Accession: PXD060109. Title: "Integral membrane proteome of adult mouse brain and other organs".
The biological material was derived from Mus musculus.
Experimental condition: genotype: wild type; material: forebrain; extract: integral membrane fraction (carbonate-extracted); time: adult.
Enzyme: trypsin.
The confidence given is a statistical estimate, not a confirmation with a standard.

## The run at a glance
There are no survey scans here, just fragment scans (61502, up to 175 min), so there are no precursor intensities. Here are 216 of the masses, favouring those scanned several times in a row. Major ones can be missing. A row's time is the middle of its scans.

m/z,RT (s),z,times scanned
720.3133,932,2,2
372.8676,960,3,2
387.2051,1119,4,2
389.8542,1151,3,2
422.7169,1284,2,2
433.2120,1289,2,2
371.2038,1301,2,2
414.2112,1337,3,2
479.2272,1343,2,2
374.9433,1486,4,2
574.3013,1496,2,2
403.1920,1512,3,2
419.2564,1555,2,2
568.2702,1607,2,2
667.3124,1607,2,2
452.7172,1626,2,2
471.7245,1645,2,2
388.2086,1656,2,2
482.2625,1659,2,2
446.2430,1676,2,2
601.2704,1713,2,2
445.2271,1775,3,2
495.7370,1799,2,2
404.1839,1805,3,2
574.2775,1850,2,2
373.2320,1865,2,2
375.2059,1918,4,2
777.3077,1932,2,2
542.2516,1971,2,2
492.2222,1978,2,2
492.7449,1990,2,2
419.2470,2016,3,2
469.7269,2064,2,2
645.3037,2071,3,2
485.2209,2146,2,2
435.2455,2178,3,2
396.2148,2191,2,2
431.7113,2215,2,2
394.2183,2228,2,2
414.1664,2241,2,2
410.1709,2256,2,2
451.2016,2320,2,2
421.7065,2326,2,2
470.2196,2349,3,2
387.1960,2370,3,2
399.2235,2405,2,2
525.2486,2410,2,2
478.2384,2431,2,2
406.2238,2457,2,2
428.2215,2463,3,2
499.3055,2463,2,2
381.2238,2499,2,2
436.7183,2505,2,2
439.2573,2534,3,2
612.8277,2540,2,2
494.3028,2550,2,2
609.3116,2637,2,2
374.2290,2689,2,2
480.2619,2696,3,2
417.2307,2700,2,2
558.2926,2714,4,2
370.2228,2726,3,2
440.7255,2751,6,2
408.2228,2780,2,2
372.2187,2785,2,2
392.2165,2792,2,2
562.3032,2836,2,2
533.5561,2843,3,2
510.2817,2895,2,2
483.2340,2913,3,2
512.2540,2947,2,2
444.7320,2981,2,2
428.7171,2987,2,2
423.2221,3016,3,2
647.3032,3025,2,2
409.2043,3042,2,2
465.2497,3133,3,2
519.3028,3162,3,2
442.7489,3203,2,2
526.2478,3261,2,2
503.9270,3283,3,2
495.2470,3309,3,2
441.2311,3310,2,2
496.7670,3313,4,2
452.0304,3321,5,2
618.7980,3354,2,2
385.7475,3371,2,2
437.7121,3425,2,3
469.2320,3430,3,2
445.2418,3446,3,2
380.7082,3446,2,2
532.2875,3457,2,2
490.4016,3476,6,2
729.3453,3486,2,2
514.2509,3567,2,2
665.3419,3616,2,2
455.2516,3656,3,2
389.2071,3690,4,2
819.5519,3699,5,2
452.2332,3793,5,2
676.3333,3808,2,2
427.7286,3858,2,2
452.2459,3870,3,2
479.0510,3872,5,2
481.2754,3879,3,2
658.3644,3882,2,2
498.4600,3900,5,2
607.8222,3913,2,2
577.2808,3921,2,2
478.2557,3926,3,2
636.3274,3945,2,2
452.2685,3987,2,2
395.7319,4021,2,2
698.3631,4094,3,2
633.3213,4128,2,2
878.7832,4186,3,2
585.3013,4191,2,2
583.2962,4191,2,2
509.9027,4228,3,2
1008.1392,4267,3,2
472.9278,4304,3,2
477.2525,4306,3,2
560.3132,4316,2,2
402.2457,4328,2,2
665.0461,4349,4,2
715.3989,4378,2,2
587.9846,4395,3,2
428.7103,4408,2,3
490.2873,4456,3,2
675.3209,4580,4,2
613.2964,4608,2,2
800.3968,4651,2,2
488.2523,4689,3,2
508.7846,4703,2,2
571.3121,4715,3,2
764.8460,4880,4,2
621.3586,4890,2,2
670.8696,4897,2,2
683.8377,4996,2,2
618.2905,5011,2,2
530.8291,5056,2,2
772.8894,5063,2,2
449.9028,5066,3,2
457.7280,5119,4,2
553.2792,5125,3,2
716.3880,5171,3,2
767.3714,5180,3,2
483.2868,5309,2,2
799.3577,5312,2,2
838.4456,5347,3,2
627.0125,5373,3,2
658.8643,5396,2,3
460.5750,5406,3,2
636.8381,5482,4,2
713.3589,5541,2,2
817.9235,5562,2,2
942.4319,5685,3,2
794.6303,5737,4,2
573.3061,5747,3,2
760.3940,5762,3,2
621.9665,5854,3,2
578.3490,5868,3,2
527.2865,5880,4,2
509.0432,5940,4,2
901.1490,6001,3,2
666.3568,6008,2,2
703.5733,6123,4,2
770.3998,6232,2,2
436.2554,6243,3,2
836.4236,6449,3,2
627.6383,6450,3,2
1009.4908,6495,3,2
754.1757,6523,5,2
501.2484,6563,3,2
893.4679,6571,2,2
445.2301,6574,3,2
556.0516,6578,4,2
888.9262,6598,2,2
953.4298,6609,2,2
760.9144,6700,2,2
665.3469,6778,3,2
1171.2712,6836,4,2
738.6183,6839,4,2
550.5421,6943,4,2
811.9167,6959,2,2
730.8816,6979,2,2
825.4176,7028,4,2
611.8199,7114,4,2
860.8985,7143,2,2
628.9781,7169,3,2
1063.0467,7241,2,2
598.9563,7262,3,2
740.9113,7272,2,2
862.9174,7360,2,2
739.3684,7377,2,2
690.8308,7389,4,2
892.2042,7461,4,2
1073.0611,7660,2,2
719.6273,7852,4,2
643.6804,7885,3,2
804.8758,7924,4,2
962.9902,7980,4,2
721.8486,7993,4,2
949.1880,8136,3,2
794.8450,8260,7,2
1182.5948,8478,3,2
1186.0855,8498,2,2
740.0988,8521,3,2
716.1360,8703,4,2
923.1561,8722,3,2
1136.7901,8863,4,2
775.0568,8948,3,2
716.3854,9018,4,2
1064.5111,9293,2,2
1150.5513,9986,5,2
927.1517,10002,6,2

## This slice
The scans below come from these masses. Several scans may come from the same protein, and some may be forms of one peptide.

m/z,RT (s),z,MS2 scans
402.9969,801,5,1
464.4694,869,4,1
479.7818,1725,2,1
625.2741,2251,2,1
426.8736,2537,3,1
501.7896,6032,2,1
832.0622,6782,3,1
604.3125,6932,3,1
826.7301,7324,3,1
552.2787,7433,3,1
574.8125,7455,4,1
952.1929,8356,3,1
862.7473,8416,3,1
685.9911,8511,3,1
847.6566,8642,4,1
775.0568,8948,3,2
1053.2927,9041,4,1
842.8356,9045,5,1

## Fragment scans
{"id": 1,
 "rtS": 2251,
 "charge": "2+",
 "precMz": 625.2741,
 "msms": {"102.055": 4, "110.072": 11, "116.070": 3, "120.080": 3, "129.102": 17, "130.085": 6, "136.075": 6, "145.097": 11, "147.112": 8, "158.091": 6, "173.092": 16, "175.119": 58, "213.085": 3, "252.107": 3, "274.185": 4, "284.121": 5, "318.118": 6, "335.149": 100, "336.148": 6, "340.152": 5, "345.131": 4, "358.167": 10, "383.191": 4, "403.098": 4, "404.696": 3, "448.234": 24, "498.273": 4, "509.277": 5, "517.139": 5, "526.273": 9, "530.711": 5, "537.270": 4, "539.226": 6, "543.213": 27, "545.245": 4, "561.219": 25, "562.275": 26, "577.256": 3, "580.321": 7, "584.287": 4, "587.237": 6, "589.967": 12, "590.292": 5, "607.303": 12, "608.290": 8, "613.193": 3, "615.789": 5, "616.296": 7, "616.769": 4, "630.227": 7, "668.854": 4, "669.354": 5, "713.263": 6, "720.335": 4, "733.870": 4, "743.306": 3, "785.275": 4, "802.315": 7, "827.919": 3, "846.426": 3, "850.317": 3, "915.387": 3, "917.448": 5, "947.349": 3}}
Best match: TALNHC[Trioxidation]NLC[Carbamidomethyl]R
Reliability: probable
Source protein: Dynamin-like GTPase OPA1, mitochondrial (Opa1, P58281)
Identified fragments:
mz,ion
175.119,y1
335.149,y2
448.234,y3
562.275,y4
713.263,y5
850.317,y6
539.226,y8 2+
173.092,b2
537.270,b5
802.315,b7
915.387,b8
158.091,y1-NH3
318.118,y2-NH3
545.245,y4-NH3
947.349,y7-NH3
530.711,y8-NH3 2+
383.191,b4-NH3
785.275,b7-NH3
145.097,a2
616.769,prec-NH3 2+
252.107,NH internal
110.072,immonium H

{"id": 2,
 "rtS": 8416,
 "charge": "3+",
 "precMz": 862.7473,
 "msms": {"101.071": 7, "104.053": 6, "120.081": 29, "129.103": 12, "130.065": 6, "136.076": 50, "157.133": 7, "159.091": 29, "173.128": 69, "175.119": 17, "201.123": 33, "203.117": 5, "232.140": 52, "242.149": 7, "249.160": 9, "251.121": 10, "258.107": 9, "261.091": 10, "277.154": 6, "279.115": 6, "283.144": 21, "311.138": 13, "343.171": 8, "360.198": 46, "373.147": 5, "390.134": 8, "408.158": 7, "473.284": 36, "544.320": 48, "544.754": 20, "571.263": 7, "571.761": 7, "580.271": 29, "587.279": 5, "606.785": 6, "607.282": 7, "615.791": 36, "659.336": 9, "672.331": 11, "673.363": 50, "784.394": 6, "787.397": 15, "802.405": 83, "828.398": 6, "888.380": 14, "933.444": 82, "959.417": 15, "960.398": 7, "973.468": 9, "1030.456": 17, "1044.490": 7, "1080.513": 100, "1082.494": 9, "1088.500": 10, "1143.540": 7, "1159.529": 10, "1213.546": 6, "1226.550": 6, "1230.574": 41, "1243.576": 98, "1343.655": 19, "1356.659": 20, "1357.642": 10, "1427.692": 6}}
Best match: SISDKQQWDAAIYFMEEALQGR
Reliability: confident
Source protein: Dynamin-like GTPase OPA1, mitochondrial (Opa1, P58281)
Identified fragments:
mz,ion
175.119,y1
232.140,y2
360.198,y3
473.284,y4
544.320,y5
673.363,y6
802.405,y7
933.444,y8
1080.513,y9
1243.576,y10
1356.659,y11
1427.692,y12
201.123,b2
659.336,b6
787.397,b7
973.468,b8
1088.500,b9
544.754,b9 2+
1159.529,b10
580.271,b10 2+
1230.574,b11
615.791,b11 2+
1343.655,b12
672.331,b12 2+
343.171,y3-NH3
784.394,y7-H2O
1226.550,y10-NH3
571.263,b10-H2O 2+
571.761,b10-NH3 2+
1213.546,b11-NH3
606.785,b11-H2O 2+
607.282,b11-NH3 2+
173.128,a2
242.149,LQ internal
249.160,IY-CO internal
251.121,FM-CO internal
258.107,DAA internal
261.091,ME internal
277.154,IY internal
279.115,FM internal
283.144,YF-CO internal
311.138,YF internal
373.147,WDA internal
390.134,MEE internal
408.158,FME internal
101.071,immonium Q
104.053,immonium M
120.081,immonium F
136.076,immonium Y
159.091,immonium W

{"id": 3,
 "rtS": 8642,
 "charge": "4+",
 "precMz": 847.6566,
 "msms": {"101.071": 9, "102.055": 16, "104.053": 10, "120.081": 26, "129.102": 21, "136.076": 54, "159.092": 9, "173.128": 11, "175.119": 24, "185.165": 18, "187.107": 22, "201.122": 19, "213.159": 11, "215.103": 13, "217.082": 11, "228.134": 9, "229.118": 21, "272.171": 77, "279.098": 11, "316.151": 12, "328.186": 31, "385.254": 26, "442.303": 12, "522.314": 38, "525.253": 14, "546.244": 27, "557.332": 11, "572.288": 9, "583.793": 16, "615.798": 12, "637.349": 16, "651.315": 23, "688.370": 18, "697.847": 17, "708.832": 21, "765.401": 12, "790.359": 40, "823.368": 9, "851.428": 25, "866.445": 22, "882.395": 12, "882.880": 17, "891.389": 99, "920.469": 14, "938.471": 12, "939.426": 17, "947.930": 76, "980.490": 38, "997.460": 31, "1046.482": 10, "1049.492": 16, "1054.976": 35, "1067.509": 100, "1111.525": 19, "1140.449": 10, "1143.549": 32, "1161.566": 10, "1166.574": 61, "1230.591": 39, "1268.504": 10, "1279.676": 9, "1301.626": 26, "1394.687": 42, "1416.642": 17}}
Best match: KSLIDMYSEVLDVLSDYDASYNTQDHLPR
Reliability: confident
Source protein: Dynamin-like GTPase OPA1, mitochondrial (Opa1, P58281)
Identified fragments:
mz,ion
175.119,y1
272.171,y2
385.254,y3
522.314,y4
637.349,y5
765.401,y6
866.445,y7
980.490,y8
1143.549,y9
572.288,y9 2+
1230.591,y10
615.798,y10 2+
1301.626,y11
651.315,y11 2+
1416.642,y12
708.832,y12 2+
790.359,y13 2+
891.389,y15 2+
947.930,y16 2+
997.460,y17 2+
1054.976,y18 2+
1111.525,y19 2+
442.303,b4
557.332,b5
688.370,b6
851.428,b7
938.471,b8
1067.509,b9
1166.574,b10
583.793,b10 2+
1279.676,b11
1394.687,b12
697.847,b12 2+
882.395,y15-H2O 2+
882.880,y15-NH3 2+
939.426,y16-NH3 2+
1046.482,y18-NH3 2+
920.469,b8-H2O
1049.492,b9-H2O
525.253,b9-H2O 2+
173.128,SL-CO internal
185.165,VL-CO internal
187.107,DV-CO internal
201.122,SL internal
213.159,VL internal
215.103,DV internal
217.082,SE internal
229.118,ID internal
279.098,DY internal
316.151,SEV internal
328.186,VLD internal
101.071,immonium Q
102.055,immonium E
104.053,immonium M
136.076,immonium Y

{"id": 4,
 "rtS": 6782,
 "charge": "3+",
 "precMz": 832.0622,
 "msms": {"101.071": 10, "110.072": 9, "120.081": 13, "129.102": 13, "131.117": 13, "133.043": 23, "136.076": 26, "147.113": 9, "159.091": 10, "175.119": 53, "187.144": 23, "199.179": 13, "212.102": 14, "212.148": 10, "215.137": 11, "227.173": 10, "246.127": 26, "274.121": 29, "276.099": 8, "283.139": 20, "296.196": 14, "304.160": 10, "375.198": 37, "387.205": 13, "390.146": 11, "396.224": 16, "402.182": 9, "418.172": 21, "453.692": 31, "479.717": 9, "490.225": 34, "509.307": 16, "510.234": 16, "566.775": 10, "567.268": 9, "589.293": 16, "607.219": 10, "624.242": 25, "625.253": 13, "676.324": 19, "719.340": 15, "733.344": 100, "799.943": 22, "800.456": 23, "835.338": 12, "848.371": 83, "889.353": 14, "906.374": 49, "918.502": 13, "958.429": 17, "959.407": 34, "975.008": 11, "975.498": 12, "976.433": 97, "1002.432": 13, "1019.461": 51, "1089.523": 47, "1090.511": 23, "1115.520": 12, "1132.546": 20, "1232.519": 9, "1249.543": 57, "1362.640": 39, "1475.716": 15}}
Best match: AYM[Oxidation]QNPNAIILC[Carbamidomethyl]IQDGSVDAER
Reliability: confident
Source protein: Dynamin-like GTPase OPA1, mitochondrial (Opa1, P58281)
Identified fragments:
mz,ion
175.119,y1
304.160,y2
375.198,y3
490.225,y4
589.293,y5
676.324,y6
733.344,y7
848.371,y8
976.433,y9
1089.523,y10
1249.543,y11
1362.640,y12
1475.716,y13
624.242,b5
835.338,b7
906.374,b8
1019.461,b9
1132.546,b10
958.429,y9-H2O
959.407,y9-NH3
479.717,y9-H2O 2+
1232.519,y11-NH3
607.219,b5-NH3
889.353,b8-NH3
1002.432,b9-NH3
1115.520,b10-NH3
199.179,II-CO internal
212.102,NP internal
227.173,II internal
246.127,LC[Carbamidomethyl]-CO internal
274.121,LC[Carbamidomethyl] internal
276.099,M[Oxidation]Q internal
283.139,PNA internal
387.205,ILC[Carbamidomethyl] internal
390.146,M[Oxidation]QN internal
396.224,PNAI internal
402.182,C[Carbamidomethyl]IQ internal
509.307,PNAII internal
101.071,immonium Q
133.043,immonium C(cam)
136.076,immonium Y

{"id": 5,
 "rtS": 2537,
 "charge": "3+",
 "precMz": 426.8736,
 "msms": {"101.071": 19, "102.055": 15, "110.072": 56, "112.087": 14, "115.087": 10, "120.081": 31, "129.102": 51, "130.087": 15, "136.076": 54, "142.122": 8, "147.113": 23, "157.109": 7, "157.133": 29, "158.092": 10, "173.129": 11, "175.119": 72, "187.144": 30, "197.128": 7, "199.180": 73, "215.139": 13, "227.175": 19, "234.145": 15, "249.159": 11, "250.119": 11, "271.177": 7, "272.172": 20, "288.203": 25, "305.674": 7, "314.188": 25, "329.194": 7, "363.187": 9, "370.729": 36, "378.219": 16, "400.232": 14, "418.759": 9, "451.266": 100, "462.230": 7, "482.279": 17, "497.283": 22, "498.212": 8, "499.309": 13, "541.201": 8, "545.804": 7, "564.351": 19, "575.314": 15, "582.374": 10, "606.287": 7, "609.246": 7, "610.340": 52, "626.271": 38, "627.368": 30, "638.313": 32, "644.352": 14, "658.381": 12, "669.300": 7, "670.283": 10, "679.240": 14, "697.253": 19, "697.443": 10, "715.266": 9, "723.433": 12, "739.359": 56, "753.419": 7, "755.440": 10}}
Best match: NSHSDSSIYIR
Reliability: confident
Source protein: Calmin (Clmn, Q8C5W0)
Identified fragments:
mz,ion
175.119,y1
288.203,y2
451.266,y3
564.351,y4
541.201,b5
715.266,b7
157.109,y1-H2O
158.092,y1-NH3
271.177,y2-NH3
462.230,y8-NH3 2+
697.253,b7-H2O
110.072,immonium H
112.087,immonium R-NH3
136.076,immonium Y

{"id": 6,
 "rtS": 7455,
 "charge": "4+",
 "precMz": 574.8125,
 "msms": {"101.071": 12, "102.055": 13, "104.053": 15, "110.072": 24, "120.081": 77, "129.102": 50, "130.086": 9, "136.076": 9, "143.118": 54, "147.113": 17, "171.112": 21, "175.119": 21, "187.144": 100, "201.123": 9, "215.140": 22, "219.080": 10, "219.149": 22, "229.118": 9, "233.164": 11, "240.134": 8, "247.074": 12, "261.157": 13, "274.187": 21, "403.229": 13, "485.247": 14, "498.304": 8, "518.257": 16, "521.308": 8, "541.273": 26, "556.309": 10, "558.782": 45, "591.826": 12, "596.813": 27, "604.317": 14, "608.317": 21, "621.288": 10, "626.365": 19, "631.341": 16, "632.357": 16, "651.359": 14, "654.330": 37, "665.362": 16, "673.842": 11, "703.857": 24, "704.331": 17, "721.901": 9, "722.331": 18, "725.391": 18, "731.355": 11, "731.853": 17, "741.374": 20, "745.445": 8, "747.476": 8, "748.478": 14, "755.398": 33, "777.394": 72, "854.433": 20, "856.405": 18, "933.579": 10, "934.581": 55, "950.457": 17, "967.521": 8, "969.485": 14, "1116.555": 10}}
Best match: VREIQEKLDAFIEALHQEK
Reliability: confident
Source protein: Dynamin-like GTPase OPA1, mitochondrial (Opa1, P58281)
Identified fragments:
mz,ion
147.113,y1
541.273,y4
725.391,y6
854.433,y7
967.521,y8
498.304,b4
626.365,b5
755.398,b6
556.309,b9 2+
591.826,b10 2+
665.362,b11 2+
721.901,b12 2+
129.102,y1-H2O
130.086,y1-NH3
120.081,b2-NH3 2+
101.071,immonium Q
102.055,immonium E
110.072,immonium H

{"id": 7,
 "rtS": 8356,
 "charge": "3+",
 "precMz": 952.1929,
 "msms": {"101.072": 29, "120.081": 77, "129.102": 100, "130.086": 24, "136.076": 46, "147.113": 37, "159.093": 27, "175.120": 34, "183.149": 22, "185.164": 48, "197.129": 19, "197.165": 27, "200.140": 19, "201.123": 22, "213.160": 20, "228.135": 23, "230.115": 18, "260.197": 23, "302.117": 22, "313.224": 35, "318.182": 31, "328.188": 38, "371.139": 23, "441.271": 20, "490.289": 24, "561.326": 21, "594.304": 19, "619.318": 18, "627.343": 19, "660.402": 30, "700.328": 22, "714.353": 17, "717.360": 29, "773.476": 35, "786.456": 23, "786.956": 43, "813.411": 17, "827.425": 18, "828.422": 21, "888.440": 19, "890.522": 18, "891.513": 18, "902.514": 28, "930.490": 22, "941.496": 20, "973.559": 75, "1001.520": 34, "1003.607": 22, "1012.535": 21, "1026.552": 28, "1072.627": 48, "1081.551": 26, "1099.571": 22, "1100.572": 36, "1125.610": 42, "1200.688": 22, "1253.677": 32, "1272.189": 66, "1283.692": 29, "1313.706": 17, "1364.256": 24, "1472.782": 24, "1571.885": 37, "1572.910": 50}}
Best match: KALPSSEDLASLAPDLDKITESLSLLK
Reliability: probable
Source protein: Dynamin-like GTPase OPA1, mitochondrial (Opa1, P58281)
Identified fragments:
mz,ion
147.113,y1
260.197,y2
890.522,y8
1003.607,y9
1571.885,y14
786.456,y14 2+
200.140,b2
313.224,b3
828.422,b8
941.496,b9
1012.535,b10
1099.571,b11
1283.692,b13
129.102,y1-H2O
130.086,y1-NH3
197.129,b4-NH3 2+
1081.551,b11-H2O
786.956,y14 2+ isotope

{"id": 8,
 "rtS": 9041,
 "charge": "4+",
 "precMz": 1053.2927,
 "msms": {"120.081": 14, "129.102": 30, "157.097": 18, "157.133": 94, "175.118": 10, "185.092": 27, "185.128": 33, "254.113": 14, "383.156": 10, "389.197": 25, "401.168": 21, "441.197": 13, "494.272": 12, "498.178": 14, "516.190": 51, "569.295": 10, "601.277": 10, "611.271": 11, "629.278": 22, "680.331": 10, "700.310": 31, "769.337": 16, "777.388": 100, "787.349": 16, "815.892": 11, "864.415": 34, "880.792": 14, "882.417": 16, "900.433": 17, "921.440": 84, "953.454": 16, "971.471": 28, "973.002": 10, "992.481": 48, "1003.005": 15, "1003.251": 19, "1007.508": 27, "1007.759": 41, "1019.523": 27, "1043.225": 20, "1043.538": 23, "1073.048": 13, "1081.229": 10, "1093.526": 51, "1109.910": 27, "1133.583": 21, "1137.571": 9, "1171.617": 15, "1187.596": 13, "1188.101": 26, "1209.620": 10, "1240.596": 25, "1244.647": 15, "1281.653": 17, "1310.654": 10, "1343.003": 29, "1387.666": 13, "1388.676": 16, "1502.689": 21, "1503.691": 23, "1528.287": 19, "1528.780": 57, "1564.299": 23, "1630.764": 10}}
Best match: ALPSSEDLASLAPDLDKITESLSLLKDFFTAGSPGETAFR
Reliability: probable
Source protein: Dynamin-like GTPase OPA1, mitochondrial (Opa1, P58281)
Identified fragments:
mz,ion
175.118,y1
494.272,y4
680.331,y6
777.388,y7
389.197,y7 2+
864.415,y8
921.440,y9
992.481,y10
1093.526,y11
1240.596,y12
1387.666,y13
1502.689,y14
1630.764,y15
815.892,y15 2+
1187.596,y22 2+
1528.287,y28 2+
185.128,b2
700.310,b7
971.471,b10
953.454,b10-H2O
1137.571,b12-H2O
157.133,a2
157.097,PS-CO internal
185.092,PS internal
401.168,PSSE internal
441.197,PDLD internal
516.190,PSSED internal
569.295,PDLDK internal
629.278,PSSEDL internal
120.081,immonium F
1188.101,y22 2+ isotope
1388.676,y13 isotope
1503.691,y14 isotope
1528.780,y28 2+ isotope

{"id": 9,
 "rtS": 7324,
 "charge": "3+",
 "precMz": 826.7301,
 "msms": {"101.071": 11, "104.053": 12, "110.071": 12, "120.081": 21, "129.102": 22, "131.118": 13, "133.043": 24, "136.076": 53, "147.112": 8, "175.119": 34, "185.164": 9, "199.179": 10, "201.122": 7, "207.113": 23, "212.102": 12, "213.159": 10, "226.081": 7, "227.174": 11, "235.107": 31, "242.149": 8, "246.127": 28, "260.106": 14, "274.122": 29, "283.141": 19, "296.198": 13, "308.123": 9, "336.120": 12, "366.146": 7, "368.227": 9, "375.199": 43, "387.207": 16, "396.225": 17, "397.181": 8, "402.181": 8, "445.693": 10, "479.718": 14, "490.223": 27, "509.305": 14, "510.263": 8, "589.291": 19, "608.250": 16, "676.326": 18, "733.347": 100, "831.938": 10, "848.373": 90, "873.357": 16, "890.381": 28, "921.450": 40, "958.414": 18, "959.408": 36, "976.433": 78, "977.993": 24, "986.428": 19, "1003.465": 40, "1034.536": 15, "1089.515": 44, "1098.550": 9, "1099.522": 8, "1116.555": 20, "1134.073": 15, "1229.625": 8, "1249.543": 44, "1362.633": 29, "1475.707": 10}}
Relative to scan 4, this peptide measures about 16.00 Da lighter. Recurring here: scan 4's y6, y7, y8, y9, y10, y11, y12 and y13. Shifted by that mass: that scan's b5 to 608.250, b8 to 890.381, b9 to 1003.465, b10 to 1116.555.
Best match: AYMQNPNAIILC[Carbamidomethyl]IQDGSVDAER
Reliability: confident
Source protein: Dynamin-like GTPase OPA1, mitochondrial (Opa1, P58281)
Identified fragments:
mz,ion
175.119,y1
375.199,y3
490.223,y4
589.291,y5
676.326,y6
733.347,y7
848.373,y8
976.433,y9
1089.515,y10
1249.543,y11
1362.633,y12
1475.707,y13
235.107,b2
366.146,b3
608.250,b5
890.381,b8
1003.465,b9
1116.555,b10
1229.625,b11
958.414,y9-H2O
959.408,y9-NH3
479.718,y9-H2O 2+
873.357,b8-NH3
986.428,b9-NH3
1098.550,b10-H2O
1099.522,b10-NH3
207.113,a2
199.179,II-CO internal
212.102,NP internal
227.174,II internal
242.149,IQ internal
246.127,LC[Carbamidomethyl]-CO internal
260.106,MQ internal
274.122,LC[Carbamidomethyl] internal
283.141,PNA internal
387.207,ILC[Carbamidomethyl] internal
396.225,PNAI internal
397.181,NPNA internal
402.181,C[Carbamidomethyl]IQ internal
509.305,PNAII internal
101.071,immonium Q
104.053,immonium M
133.043,immonium C(cam)
136.076,immonium Y

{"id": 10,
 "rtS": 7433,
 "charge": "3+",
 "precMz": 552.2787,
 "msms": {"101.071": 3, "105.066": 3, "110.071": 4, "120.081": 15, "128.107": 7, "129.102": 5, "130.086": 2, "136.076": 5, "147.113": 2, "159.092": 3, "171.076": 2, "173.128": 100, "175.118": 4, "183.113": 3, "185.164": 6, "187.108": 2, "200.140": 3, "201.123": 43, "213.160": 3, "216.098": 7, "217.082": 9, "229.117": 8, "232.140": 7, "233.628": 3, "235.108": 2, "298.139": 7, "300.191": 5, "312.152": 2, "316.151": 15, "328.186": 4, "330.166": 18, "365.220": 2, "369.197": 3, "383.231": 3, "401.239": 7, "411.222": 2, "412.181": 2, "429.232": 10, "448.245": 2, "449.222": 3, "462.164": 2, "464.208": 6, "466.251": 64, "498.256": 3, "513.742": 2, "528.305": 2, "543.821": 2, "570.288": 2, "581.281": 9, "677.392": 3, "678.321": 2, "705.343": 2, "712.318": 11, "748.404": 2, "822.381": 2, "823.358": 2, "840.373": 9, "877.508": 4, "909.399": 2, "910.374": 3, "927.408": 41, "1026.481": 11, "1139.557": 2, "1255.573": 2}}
Best match: SIVTDLVSQMDPHGR
Reliability: confident
Source protein: Dynamin-like GTPase OPA1, mitochondrial (Opa1, P58281)
Identified fragments:
mz,ion
175.118,y1
232.140,y2
369.197,y3
466.251,y4
233.628,y4 2+
581.281,y5
712.318,y6
840.373,y7
927.408,y8
464.208,y8 2+
1026.481,y9
513.742,y9 2+
1139.557,y10
570.288,y10 2+
678.321,y12 2+
201.123,b2
300.191,b3
401.239,b4
449.222,y4-NH3
823.358,y7-NH3
412.181,y7-NH3 2+
909.399,y8-H2O
910.374,y8-NH3
183.113,b2-H2O
383.231,b4-H2O
498.256,b5-H2O
173.128,a2
185.164,IV-CO internal
187.108,VS internal
213.160,IV internal
216.098,SQ internal
217.082,TD internal
229.117,DL internal
298.139,VTD-H2O internal
312.152,TDL-H2O internal
316.151,VTD internal
328.186,DLV internal
330.166,TDL internal
429.232,IVTD internal
462.164,SQMD internal
101.071,immonium Q
110.071,immonium H

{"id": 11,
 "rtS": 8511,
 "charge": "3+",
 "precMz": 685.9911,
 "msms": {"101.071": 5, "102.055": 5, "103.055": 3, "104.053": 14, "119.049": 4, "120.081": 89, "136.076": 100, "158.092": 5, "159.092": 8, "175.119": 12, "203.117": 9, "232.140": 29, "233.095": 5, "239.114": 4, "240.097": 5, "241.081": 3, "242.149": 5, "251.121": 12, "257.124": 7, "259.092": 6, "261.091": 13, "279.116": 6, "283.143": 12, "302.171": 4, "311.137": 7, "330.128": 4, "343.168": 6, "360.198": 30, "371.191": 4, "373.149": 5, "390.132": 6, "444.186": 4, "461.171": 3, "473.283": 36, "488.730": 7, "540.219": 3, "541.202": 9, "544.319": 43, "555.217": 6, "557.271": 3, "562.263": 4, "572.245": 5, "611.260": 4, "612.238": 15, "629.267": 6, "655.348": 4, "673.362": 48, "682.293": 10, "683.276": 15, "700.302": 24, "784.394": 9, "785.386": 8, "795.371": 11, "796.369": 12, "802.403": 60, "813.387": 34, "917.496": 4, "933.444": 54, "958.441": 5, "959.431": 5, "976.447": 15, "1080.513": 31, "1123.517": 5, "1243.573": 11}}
Compared with scan 2, this peptide measures about 530.27 Da lighter. Shared peaks include that scan's y3, y4, y5, y6, y7, y8, y9 and y10. Shifted by that mass: scan 2's b7 to 257.124 (b2 here), b10 to 629.267 (b5 here), b11 to 700.302 (b6 here), b12 to 813.387 (b7 here).
Best match: QQWDAAIYFMEEALQGR
Reliability: confident
Source protein: Dynamin-like GTPase OPA1, mitochondrial (Opa1, P58281)
Identified fragments:
mz,ion
175.119,y1
232.140,y2
360.198,y3
473.283,y4
544.319,y5
673.362,y6
802.403,y7
933.444,y8
1080.513,y9
1243.573,y10
257.124,b2
629.267,b5
700.302,b6
813.387,b7
976.447,b8
1123.517,b9
158.092,y1-NH3
343.168,y3-NH3
655.348,y6-H2O
784.394,y7-H2O
239.114,b2-H2O
240.097,b2-NH3
540.219,b4-H2O
541.202,b4-NH3
611.260,b5-H2O
612.238,b5-NH3
682.293,b6-H2O
683.276,b6-NH3
795.371,b7-H2O
958.441,b8-H2O
959.431,b8-NH3
101.071,a1
233.095,ME-CO internal
241.081,EE-H2O internal
242.149,LQ internal
251.121,FM-CO internal
259.092,EE internal
261.091,ME internal
279.116,FM internal
283.143,YF-CO internal
311.137,YF internal
330.128,EEA internal
371.191,DAAI internal
373.149,WDA internal
390.132,MEE internal
444.186,WDAA internal
461.171,MEEA internal
102.055,immonium E
104.053,immonium M
120.081,immonium F
136.076,immonium Y
159.092,immonium W
796.369,b7-H2O isotope

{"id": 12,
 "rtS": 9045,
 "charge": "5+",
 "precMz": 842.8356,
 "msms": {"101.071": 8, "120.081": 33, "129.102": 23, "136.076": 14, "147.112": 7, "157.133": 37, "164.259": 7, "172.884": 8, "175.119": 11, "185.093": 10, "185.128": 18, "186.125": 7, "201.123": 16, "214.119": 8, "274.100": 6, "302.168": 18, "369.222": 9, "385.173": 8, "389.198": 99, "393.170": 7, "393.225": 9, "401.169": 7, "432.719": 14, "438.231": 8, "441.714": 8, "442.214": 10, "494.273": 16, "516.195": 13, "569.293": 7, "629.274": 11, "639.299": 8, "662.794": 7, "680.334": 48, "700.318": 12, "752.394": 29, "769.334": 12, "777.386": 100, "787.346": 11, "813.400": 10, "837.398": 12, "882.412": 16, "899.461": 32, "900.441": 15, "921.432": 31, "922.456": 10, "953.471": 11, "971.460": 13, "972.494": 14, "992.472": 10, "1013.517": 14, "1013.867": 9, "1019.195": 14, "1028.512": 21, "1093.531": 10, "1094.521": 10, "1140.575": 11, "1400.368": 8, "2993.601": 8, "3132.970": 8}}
Same neutral mass as scan 8, in a different charge state and at about the same time. Shared peaks include scan 8's y1, y4, y6, y7, y7 2+, y9, y10 and y11.
Best match: ALPSSEDLASLAPDLDKITESLSLLKDFFTAGSPGETAFR
Reliability: probable
Source protein: Dynamin-like GTPase OPA1, mitochondrial (Opa1, P58281)
Identified fragments:
mz,ion
175.119,y1
393.225,y3
494.273,y4
680.334,y6
777.386,y7
389.198,y7 2+
432.719,y8 2+
921.432,y9
992.472,y10
1093.531,y11
972.494,y18 2+
1019.195,y28 3+
185.128,b2
700.318,b7
813.400,b8
971.460,b10
438.231,b5-H2O
953.471,b10-H2O
157.133,a2
185.093,PS internal
201.123,SL internal
385.173,PGET internal
401.169,PSSE internal
516.195,PSSED internal
569.293,PDLDK internal
629.274,PSSEDL internal
120.081,immonium F

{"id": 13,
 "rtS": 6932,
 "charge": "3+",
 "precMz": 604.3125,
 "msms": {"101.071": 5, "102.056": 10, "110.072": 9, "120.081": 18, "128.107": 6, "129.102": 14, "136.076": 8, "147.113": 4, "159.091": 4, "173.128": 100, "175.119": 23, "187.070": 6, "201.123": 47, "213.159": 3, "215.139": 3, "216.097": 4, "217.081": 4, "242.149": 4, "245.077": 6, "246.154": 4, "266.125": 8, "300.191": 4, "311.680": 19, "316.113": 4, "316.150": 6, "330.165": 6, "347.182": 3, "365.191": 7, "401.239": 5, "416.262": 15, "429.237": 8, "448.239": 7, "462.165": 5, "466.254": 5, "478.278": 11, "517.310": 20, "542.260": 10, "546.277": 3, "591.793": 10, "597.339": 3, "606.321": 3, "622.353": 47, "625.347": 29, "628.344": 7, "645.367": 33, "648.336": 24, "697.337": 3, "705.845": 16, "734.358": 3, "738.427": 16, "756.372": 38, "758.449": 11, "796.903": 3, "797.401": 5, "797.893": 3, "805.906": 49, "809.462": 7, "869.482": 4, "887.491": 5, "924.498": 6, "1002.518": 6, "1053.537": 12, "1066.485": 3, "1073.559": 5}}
Compared with scan 10, this peptide measures about 156.10 Da heavier. Shared peaks include that scan's b2, b3, b4 and y1. Moved by the same mass, divided by the ion's charge: that scan's y4 to 622.353 (y5 here), y4 2+ to 311.680 (y5 2+ here), y8 2+ to 542.260 (y9 2+ here), y9 2+ to 591.793 (y10 2+ here), y10 2+ to 648.336 (y11 2+ here).
Best match: SIVTDLVSQMDPHGRR
Reliability: confident
Source protein: Dynamin-like GTPase OPA1, mitochondrial (Opa1, P58281)
Identified fragments:
mz,ion
175.119,y1
622.353,y5
311.680,y5 2+
542.260,y9 2+
591.793,y10 2+
648.336,y11 2+
705.845,y12 2+
756.372,y13 2+
805.906,y14 2+
201.123,b2
300.191,b3
401.239,b4
1066.485,y9-NH3
697.337,y12-NH3 2+
796.903,y14-H2O 2+
173.128,a2
213.159,IV internal
216.097,SQ internal
217.081,TD internal
316.150,VTD internal
330.165,TDL internal
429.237,IVTD internal
448.239,PHGR internal
462.165,SQMD internal
101.071,immonium Q
110.072,immonium H
797.401,y14-H2O 2+ isotope
Probably mixed in: HQVLFIADEIQTGLAR (3+), giving y2 246.154, b2 266.125, b3 365.191, y4 416.262, b4 478.278, y5 517.310, b5 625.347, y6 645.367, b6 738.427, y7 758.449, b7 809.462, y8 887.491, b8 924.498, y9 1002.518, b9 1053.537, y10 1073.559

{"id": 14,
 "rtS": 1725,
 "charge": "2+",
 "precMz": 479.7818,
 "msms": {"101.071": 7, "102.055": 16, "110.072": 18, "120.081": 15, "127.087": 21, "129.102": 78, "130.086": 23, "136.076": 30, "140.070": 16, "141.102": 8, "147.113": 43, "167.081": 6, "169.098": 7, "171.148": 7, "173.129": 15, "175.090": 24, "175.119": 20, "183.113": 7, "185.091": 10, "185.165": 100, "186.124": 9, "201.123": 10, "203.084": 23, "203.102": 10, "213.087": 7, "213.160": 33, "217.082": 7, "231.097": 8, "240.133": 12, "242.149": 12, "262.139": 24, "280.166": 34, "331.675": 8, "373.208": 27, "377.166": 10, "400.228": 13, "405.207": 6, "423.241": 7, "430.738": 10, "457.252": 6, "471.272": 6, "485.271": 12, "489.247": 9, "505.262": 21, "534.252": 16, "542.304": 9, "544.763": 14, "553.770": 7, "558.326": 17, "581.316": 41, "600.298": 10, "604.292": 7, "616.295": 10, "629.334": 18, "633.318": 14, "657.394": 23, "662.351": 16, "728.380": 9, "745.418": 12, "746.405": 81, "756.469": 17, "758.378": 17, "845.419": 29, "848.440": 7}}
Best match: LVLQKDDK
Reliability: confident
Source protein: Dynamin-like GTPase OPA1, mitochondrial (Opa1, P58281)
Identified fragments:
mz,ion
147.113,y1
262.139,y2
377.166,y3
505.262,y4
633.318,y5
746.405,y6
423.241,y7 2+
213.160,b2
129.102,y1-H2O
130.086,y1-NH3
616.295,y5-NH3
185.165,a2
471.272,prec-NH3 2+
485.271,LQKD internal
101.071,immonium Q
Probably mixed in: ISESAAPGAR (2+), giving y1 175.119, b2 201.123, y4 400.228, y6 542.304, y7 629.334, y8 758.378

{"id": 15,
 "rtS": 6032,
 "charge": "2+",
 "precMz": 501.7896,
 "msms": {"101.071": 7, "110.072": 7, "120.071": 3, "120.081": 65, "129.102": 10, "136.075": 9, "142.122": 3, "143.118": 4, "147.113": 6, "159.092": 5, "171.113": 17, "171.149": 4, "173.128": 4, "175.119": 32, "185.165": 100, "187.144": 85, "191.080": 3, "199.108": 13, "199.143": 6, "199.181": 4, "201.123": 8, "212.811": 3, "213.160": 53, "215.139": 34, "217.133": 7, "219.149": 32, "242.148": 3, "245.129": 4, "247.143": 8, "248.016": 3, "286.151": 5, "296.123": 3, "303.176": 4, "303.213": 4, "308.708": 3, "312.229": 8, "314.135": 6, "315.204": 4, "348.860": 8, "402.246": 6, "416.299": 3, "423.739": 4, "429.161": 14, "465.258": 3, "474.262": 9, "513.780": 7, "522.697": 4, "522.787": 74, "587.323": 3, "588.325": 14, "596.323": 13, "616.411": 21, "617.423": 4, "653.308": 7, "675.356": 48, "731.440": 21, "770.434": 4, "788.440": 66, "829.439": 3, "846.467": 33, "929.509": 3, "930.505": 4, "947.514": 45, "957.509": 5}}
Best match: TLLSWVQR
Reliability: confident
Source protein: Calmin (Clmn, Q8C5W0)
Identified fragments:
mz,ion
175.119,y1
303.176,y2
402.246,y3
588.325,y4
675.356,y5
788.440,y6
215.139,b2
286.151,y2-NH3
770.434,y6-H2O
187.144,a2
101.071,immonium Q
159.092,immonium W

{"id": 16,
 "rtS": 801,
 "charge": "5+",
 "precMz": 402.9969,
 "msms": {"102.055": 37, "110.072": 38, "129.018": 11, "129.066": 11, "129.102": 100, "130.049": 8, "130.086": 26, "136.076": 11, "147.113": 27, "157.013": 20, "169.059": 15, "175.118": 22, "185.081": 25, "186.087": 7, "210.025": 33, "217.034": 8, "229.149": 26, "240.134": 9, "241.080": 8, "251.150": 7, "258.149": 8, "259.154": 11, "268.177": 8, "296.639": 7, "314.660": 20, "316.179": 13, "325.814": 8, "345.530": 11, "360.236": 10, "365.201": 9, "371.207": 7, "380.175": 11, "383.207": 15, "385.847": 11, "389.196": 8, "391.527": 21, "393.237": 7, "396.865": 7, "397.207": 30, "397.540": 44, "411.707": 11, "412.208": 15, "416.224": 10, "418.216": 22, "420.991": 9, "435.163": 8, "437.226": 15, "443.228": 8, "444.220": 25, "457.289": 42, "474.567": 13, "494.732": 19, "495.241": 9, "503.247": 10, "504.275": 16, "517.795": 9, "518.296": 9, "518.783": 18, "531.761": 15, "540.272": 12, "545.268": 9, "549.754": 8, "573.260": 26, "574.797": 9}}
Best match: TRGEEEGSENHAEKPGKR
Reliability: confident
Source protein: Calmin (Clmn, Q8C5W0)
Identified fragments:
mz,ion
175.118,y1
360.236,y3
457.289,y4
229.149,y4 2+
393.237,y7 2+
518.783,y9 2+
418.216,y11 3+
437.226,y12 3+
444.220,b4
573.260,b5
574.797,y10-NH3 2+
416.224,a4
545.268,a5
102.055,immonium E
110.072,immonium H

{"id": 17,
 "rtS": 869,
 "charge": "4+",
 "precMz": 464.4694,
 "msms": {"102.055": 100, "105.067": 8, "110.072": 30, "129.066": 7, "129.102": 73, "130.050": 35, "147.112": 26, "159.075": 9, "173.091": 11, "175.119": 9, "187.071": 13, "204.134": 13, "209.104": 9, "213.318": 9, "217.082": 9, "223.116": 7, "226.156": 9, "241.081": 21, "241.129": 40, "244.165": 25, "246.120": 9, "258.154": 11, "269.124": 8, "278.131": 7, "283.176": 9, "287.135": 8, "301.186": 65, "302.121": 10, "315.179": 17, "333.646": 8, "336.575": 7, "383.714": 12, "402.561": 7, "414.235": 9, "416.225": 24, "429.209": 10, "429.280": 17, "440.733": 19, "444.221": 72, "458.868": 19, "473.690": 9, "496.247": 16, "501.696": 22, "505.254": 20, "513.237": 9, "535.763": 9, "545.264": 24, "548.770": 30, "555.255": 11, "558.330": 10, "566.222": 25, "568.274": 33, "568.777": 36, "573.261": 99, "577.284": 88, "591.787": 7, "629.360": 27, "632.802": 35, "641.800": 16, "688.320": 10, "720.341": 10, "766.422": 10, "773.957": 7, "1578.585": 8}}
Against scan 16, this peptide measures about 156.10 Da lighter. The peaks in common include scan 16's b4 and b5. Moved by the same mass, divided by the ion's charge: scan 16's y3 to 204.134 (y2 here), y4 to 301.186 (y3 here), y9 2+ to 440.733 (y8 2+ here).
Best match: TRGEEEGSENHAEKPGK
Reliability: confident
Source protein: Calmin (Clmn, Q8C5W0)
Identified fragments:
mz,ion
147.112,y1
204.134,y2
301.186,y3
429.280,y4
558.330,y5
629.360,y6
766.422,y7
383.714,y7 2+
440.733,y8 2+
505.254,y9 2+
548.770,y10 2+
577.284,y11 2+
641.800,y12 2+
258.154,b2
315.179,b3
444.221,b4
573.261,b5
287.135,b5 2+
129.102,y1-H2O
283.176,y3-H2O
496.247,y9-H2O 2+
568.274,y11-H2O 2+
568.777,y11-NH3 2+
632.802,y12-H2O 2+
241.129,b2-NH3
555.255,b5-H2O
278.131,b5-H2O 2+
416.225,a4
545.264,a5
159.075,GE-CO internal
187.071,GE internal
209.104,HA internal
217.082,SE internal
226.156,KP internal
102.055,immonium E
110.072,immonium H

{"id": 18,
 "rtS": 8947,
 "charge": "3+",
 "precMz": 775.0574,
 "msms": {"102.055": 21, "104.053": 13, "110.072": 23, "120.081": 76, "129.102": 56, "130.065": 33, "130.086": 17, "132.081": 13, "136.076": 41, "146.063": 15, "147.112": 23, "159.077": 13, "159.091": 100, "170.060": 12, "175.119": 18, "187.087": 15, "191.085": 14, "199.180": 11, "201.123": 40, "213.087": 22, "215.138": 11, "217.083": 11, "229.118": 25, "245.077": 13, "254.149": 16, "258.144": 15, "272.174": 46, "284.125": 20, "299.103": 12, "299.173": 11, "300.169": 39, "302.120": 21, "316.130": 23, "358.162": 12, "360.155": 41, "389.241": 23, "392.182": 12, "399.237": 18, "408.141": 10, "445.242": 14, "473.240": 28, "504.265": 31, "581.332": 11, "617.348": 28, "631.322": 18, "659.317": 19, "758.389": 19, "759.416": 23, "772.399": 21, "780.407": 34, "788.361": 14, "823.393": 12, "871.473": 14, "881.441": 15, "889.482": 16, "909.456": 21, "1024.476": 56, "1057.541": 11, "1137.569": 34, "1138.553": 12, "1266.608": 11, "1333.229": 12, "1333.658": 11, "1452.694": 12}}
Best match: WIVPDFIWEIDEYIDLEK
Reliability: confident
Source protein: Dynamin-like GTPase OPA1, mitochondrial (Opa1, P58281)
Identified fragments:
mz,ion
147.112,y1
389.241,y3
504.265,y4
617.348,y5
780.407,y6
909.456,y7
1024.476,y8
1137.569,y9
1266.608,y10
1452.694,y11
300.169,b2
399.237,b3
758.389,b6
871.473,b7
1057.541,b8
129.102,y1-H2O
130.086,y1-NH3
258.144,y2-H2O
272.174,a2
201.123,ID-CO internal
213.087,PD internal
217.083,DE-CO internal
229.118,ID internal
245.077,DE internal
316.130,WE internal
358.162,EID internal
360.155,PDF internal
392.182,YID internal
408.141,DEY internal
473.240,PDFI internal
659.317,PDFIW internal
788.361,PDFIWE internal
102.055,immonium E
120.081,immonium F
136.076,immonium Y
159.091,immonium W

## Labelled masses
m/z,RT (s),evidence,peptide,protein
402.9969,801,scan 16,TRGEEEGSENHAEKPGKR,Clmn
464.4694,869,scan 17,TRGEEEGSENHAEKPGK,Clmn
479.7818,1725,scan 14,LVLQKDDK,Opa1
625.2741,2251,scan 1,TALNHC[Trioxidation]NLC[Carbamidomethyl]R,Opa1
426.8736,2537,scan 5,NSHSDSSIYIR,Clmn
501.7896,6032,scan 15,TLLSWVQR,Clmn
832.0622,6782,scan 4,AYM[Oxidation]QNPNAIILC[Carbamidomethyl]IQDGSVDAER,Opa1
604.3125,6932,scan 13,SIVTDLVSQMDPHGRR,Opa1
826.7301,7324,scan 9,AYMQNPNAIILC[Carbamidomethyl]IQDGSVDAER,Opa1
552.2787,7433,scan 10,SIVTDLVSQMDPHGR,Opa1
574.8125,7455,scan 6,VREIQEKLDAFIEALHQEK,Opa1
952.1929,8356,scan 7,KALPSSEDLASLAPDLDKITESLSLLK,Opa1
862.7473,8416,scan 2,SISDKQQWDAAIYFMEEALQGR,Opa1
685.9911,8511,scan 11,QQWDAAIYFMEEALQGR,Opa1
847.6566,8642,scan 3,KSLIDMYSEVLDVLSDYDASYNTQDHLPR,Opa1
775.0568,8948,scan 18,WIVPDFIWEIDEYIDLEK,Opa1
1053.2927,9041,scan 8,ALPSSEDLASLAPDLDKITESLSLLKDFFTAGSPGETAFR,Opa1
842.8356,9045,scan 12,ALPSSEDLASLAPDLDKITESLSLLKDFFTAGSPGETAFR,Opa1

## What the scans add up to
- Scans 1, 2, 3, 4, 6, 7, 8, 9, 10, 11, 12, 13, 14 and 18: 12 peptides of Dynamin-like GTPase OPA1, mitochondrial (Opa1, P58281). These scans cover residues 134-151, 154-194, 246-253, 262-290, 424-461, 734-755, 848-857 and 942-960 of its 960 residues.
- Scans 5, 15, 16 and 17: 4 peptides of Calmin (Clmn, Q8C5W0). These scans cover residues 192-199, 600-617 and 922-932 of its 1052 residues.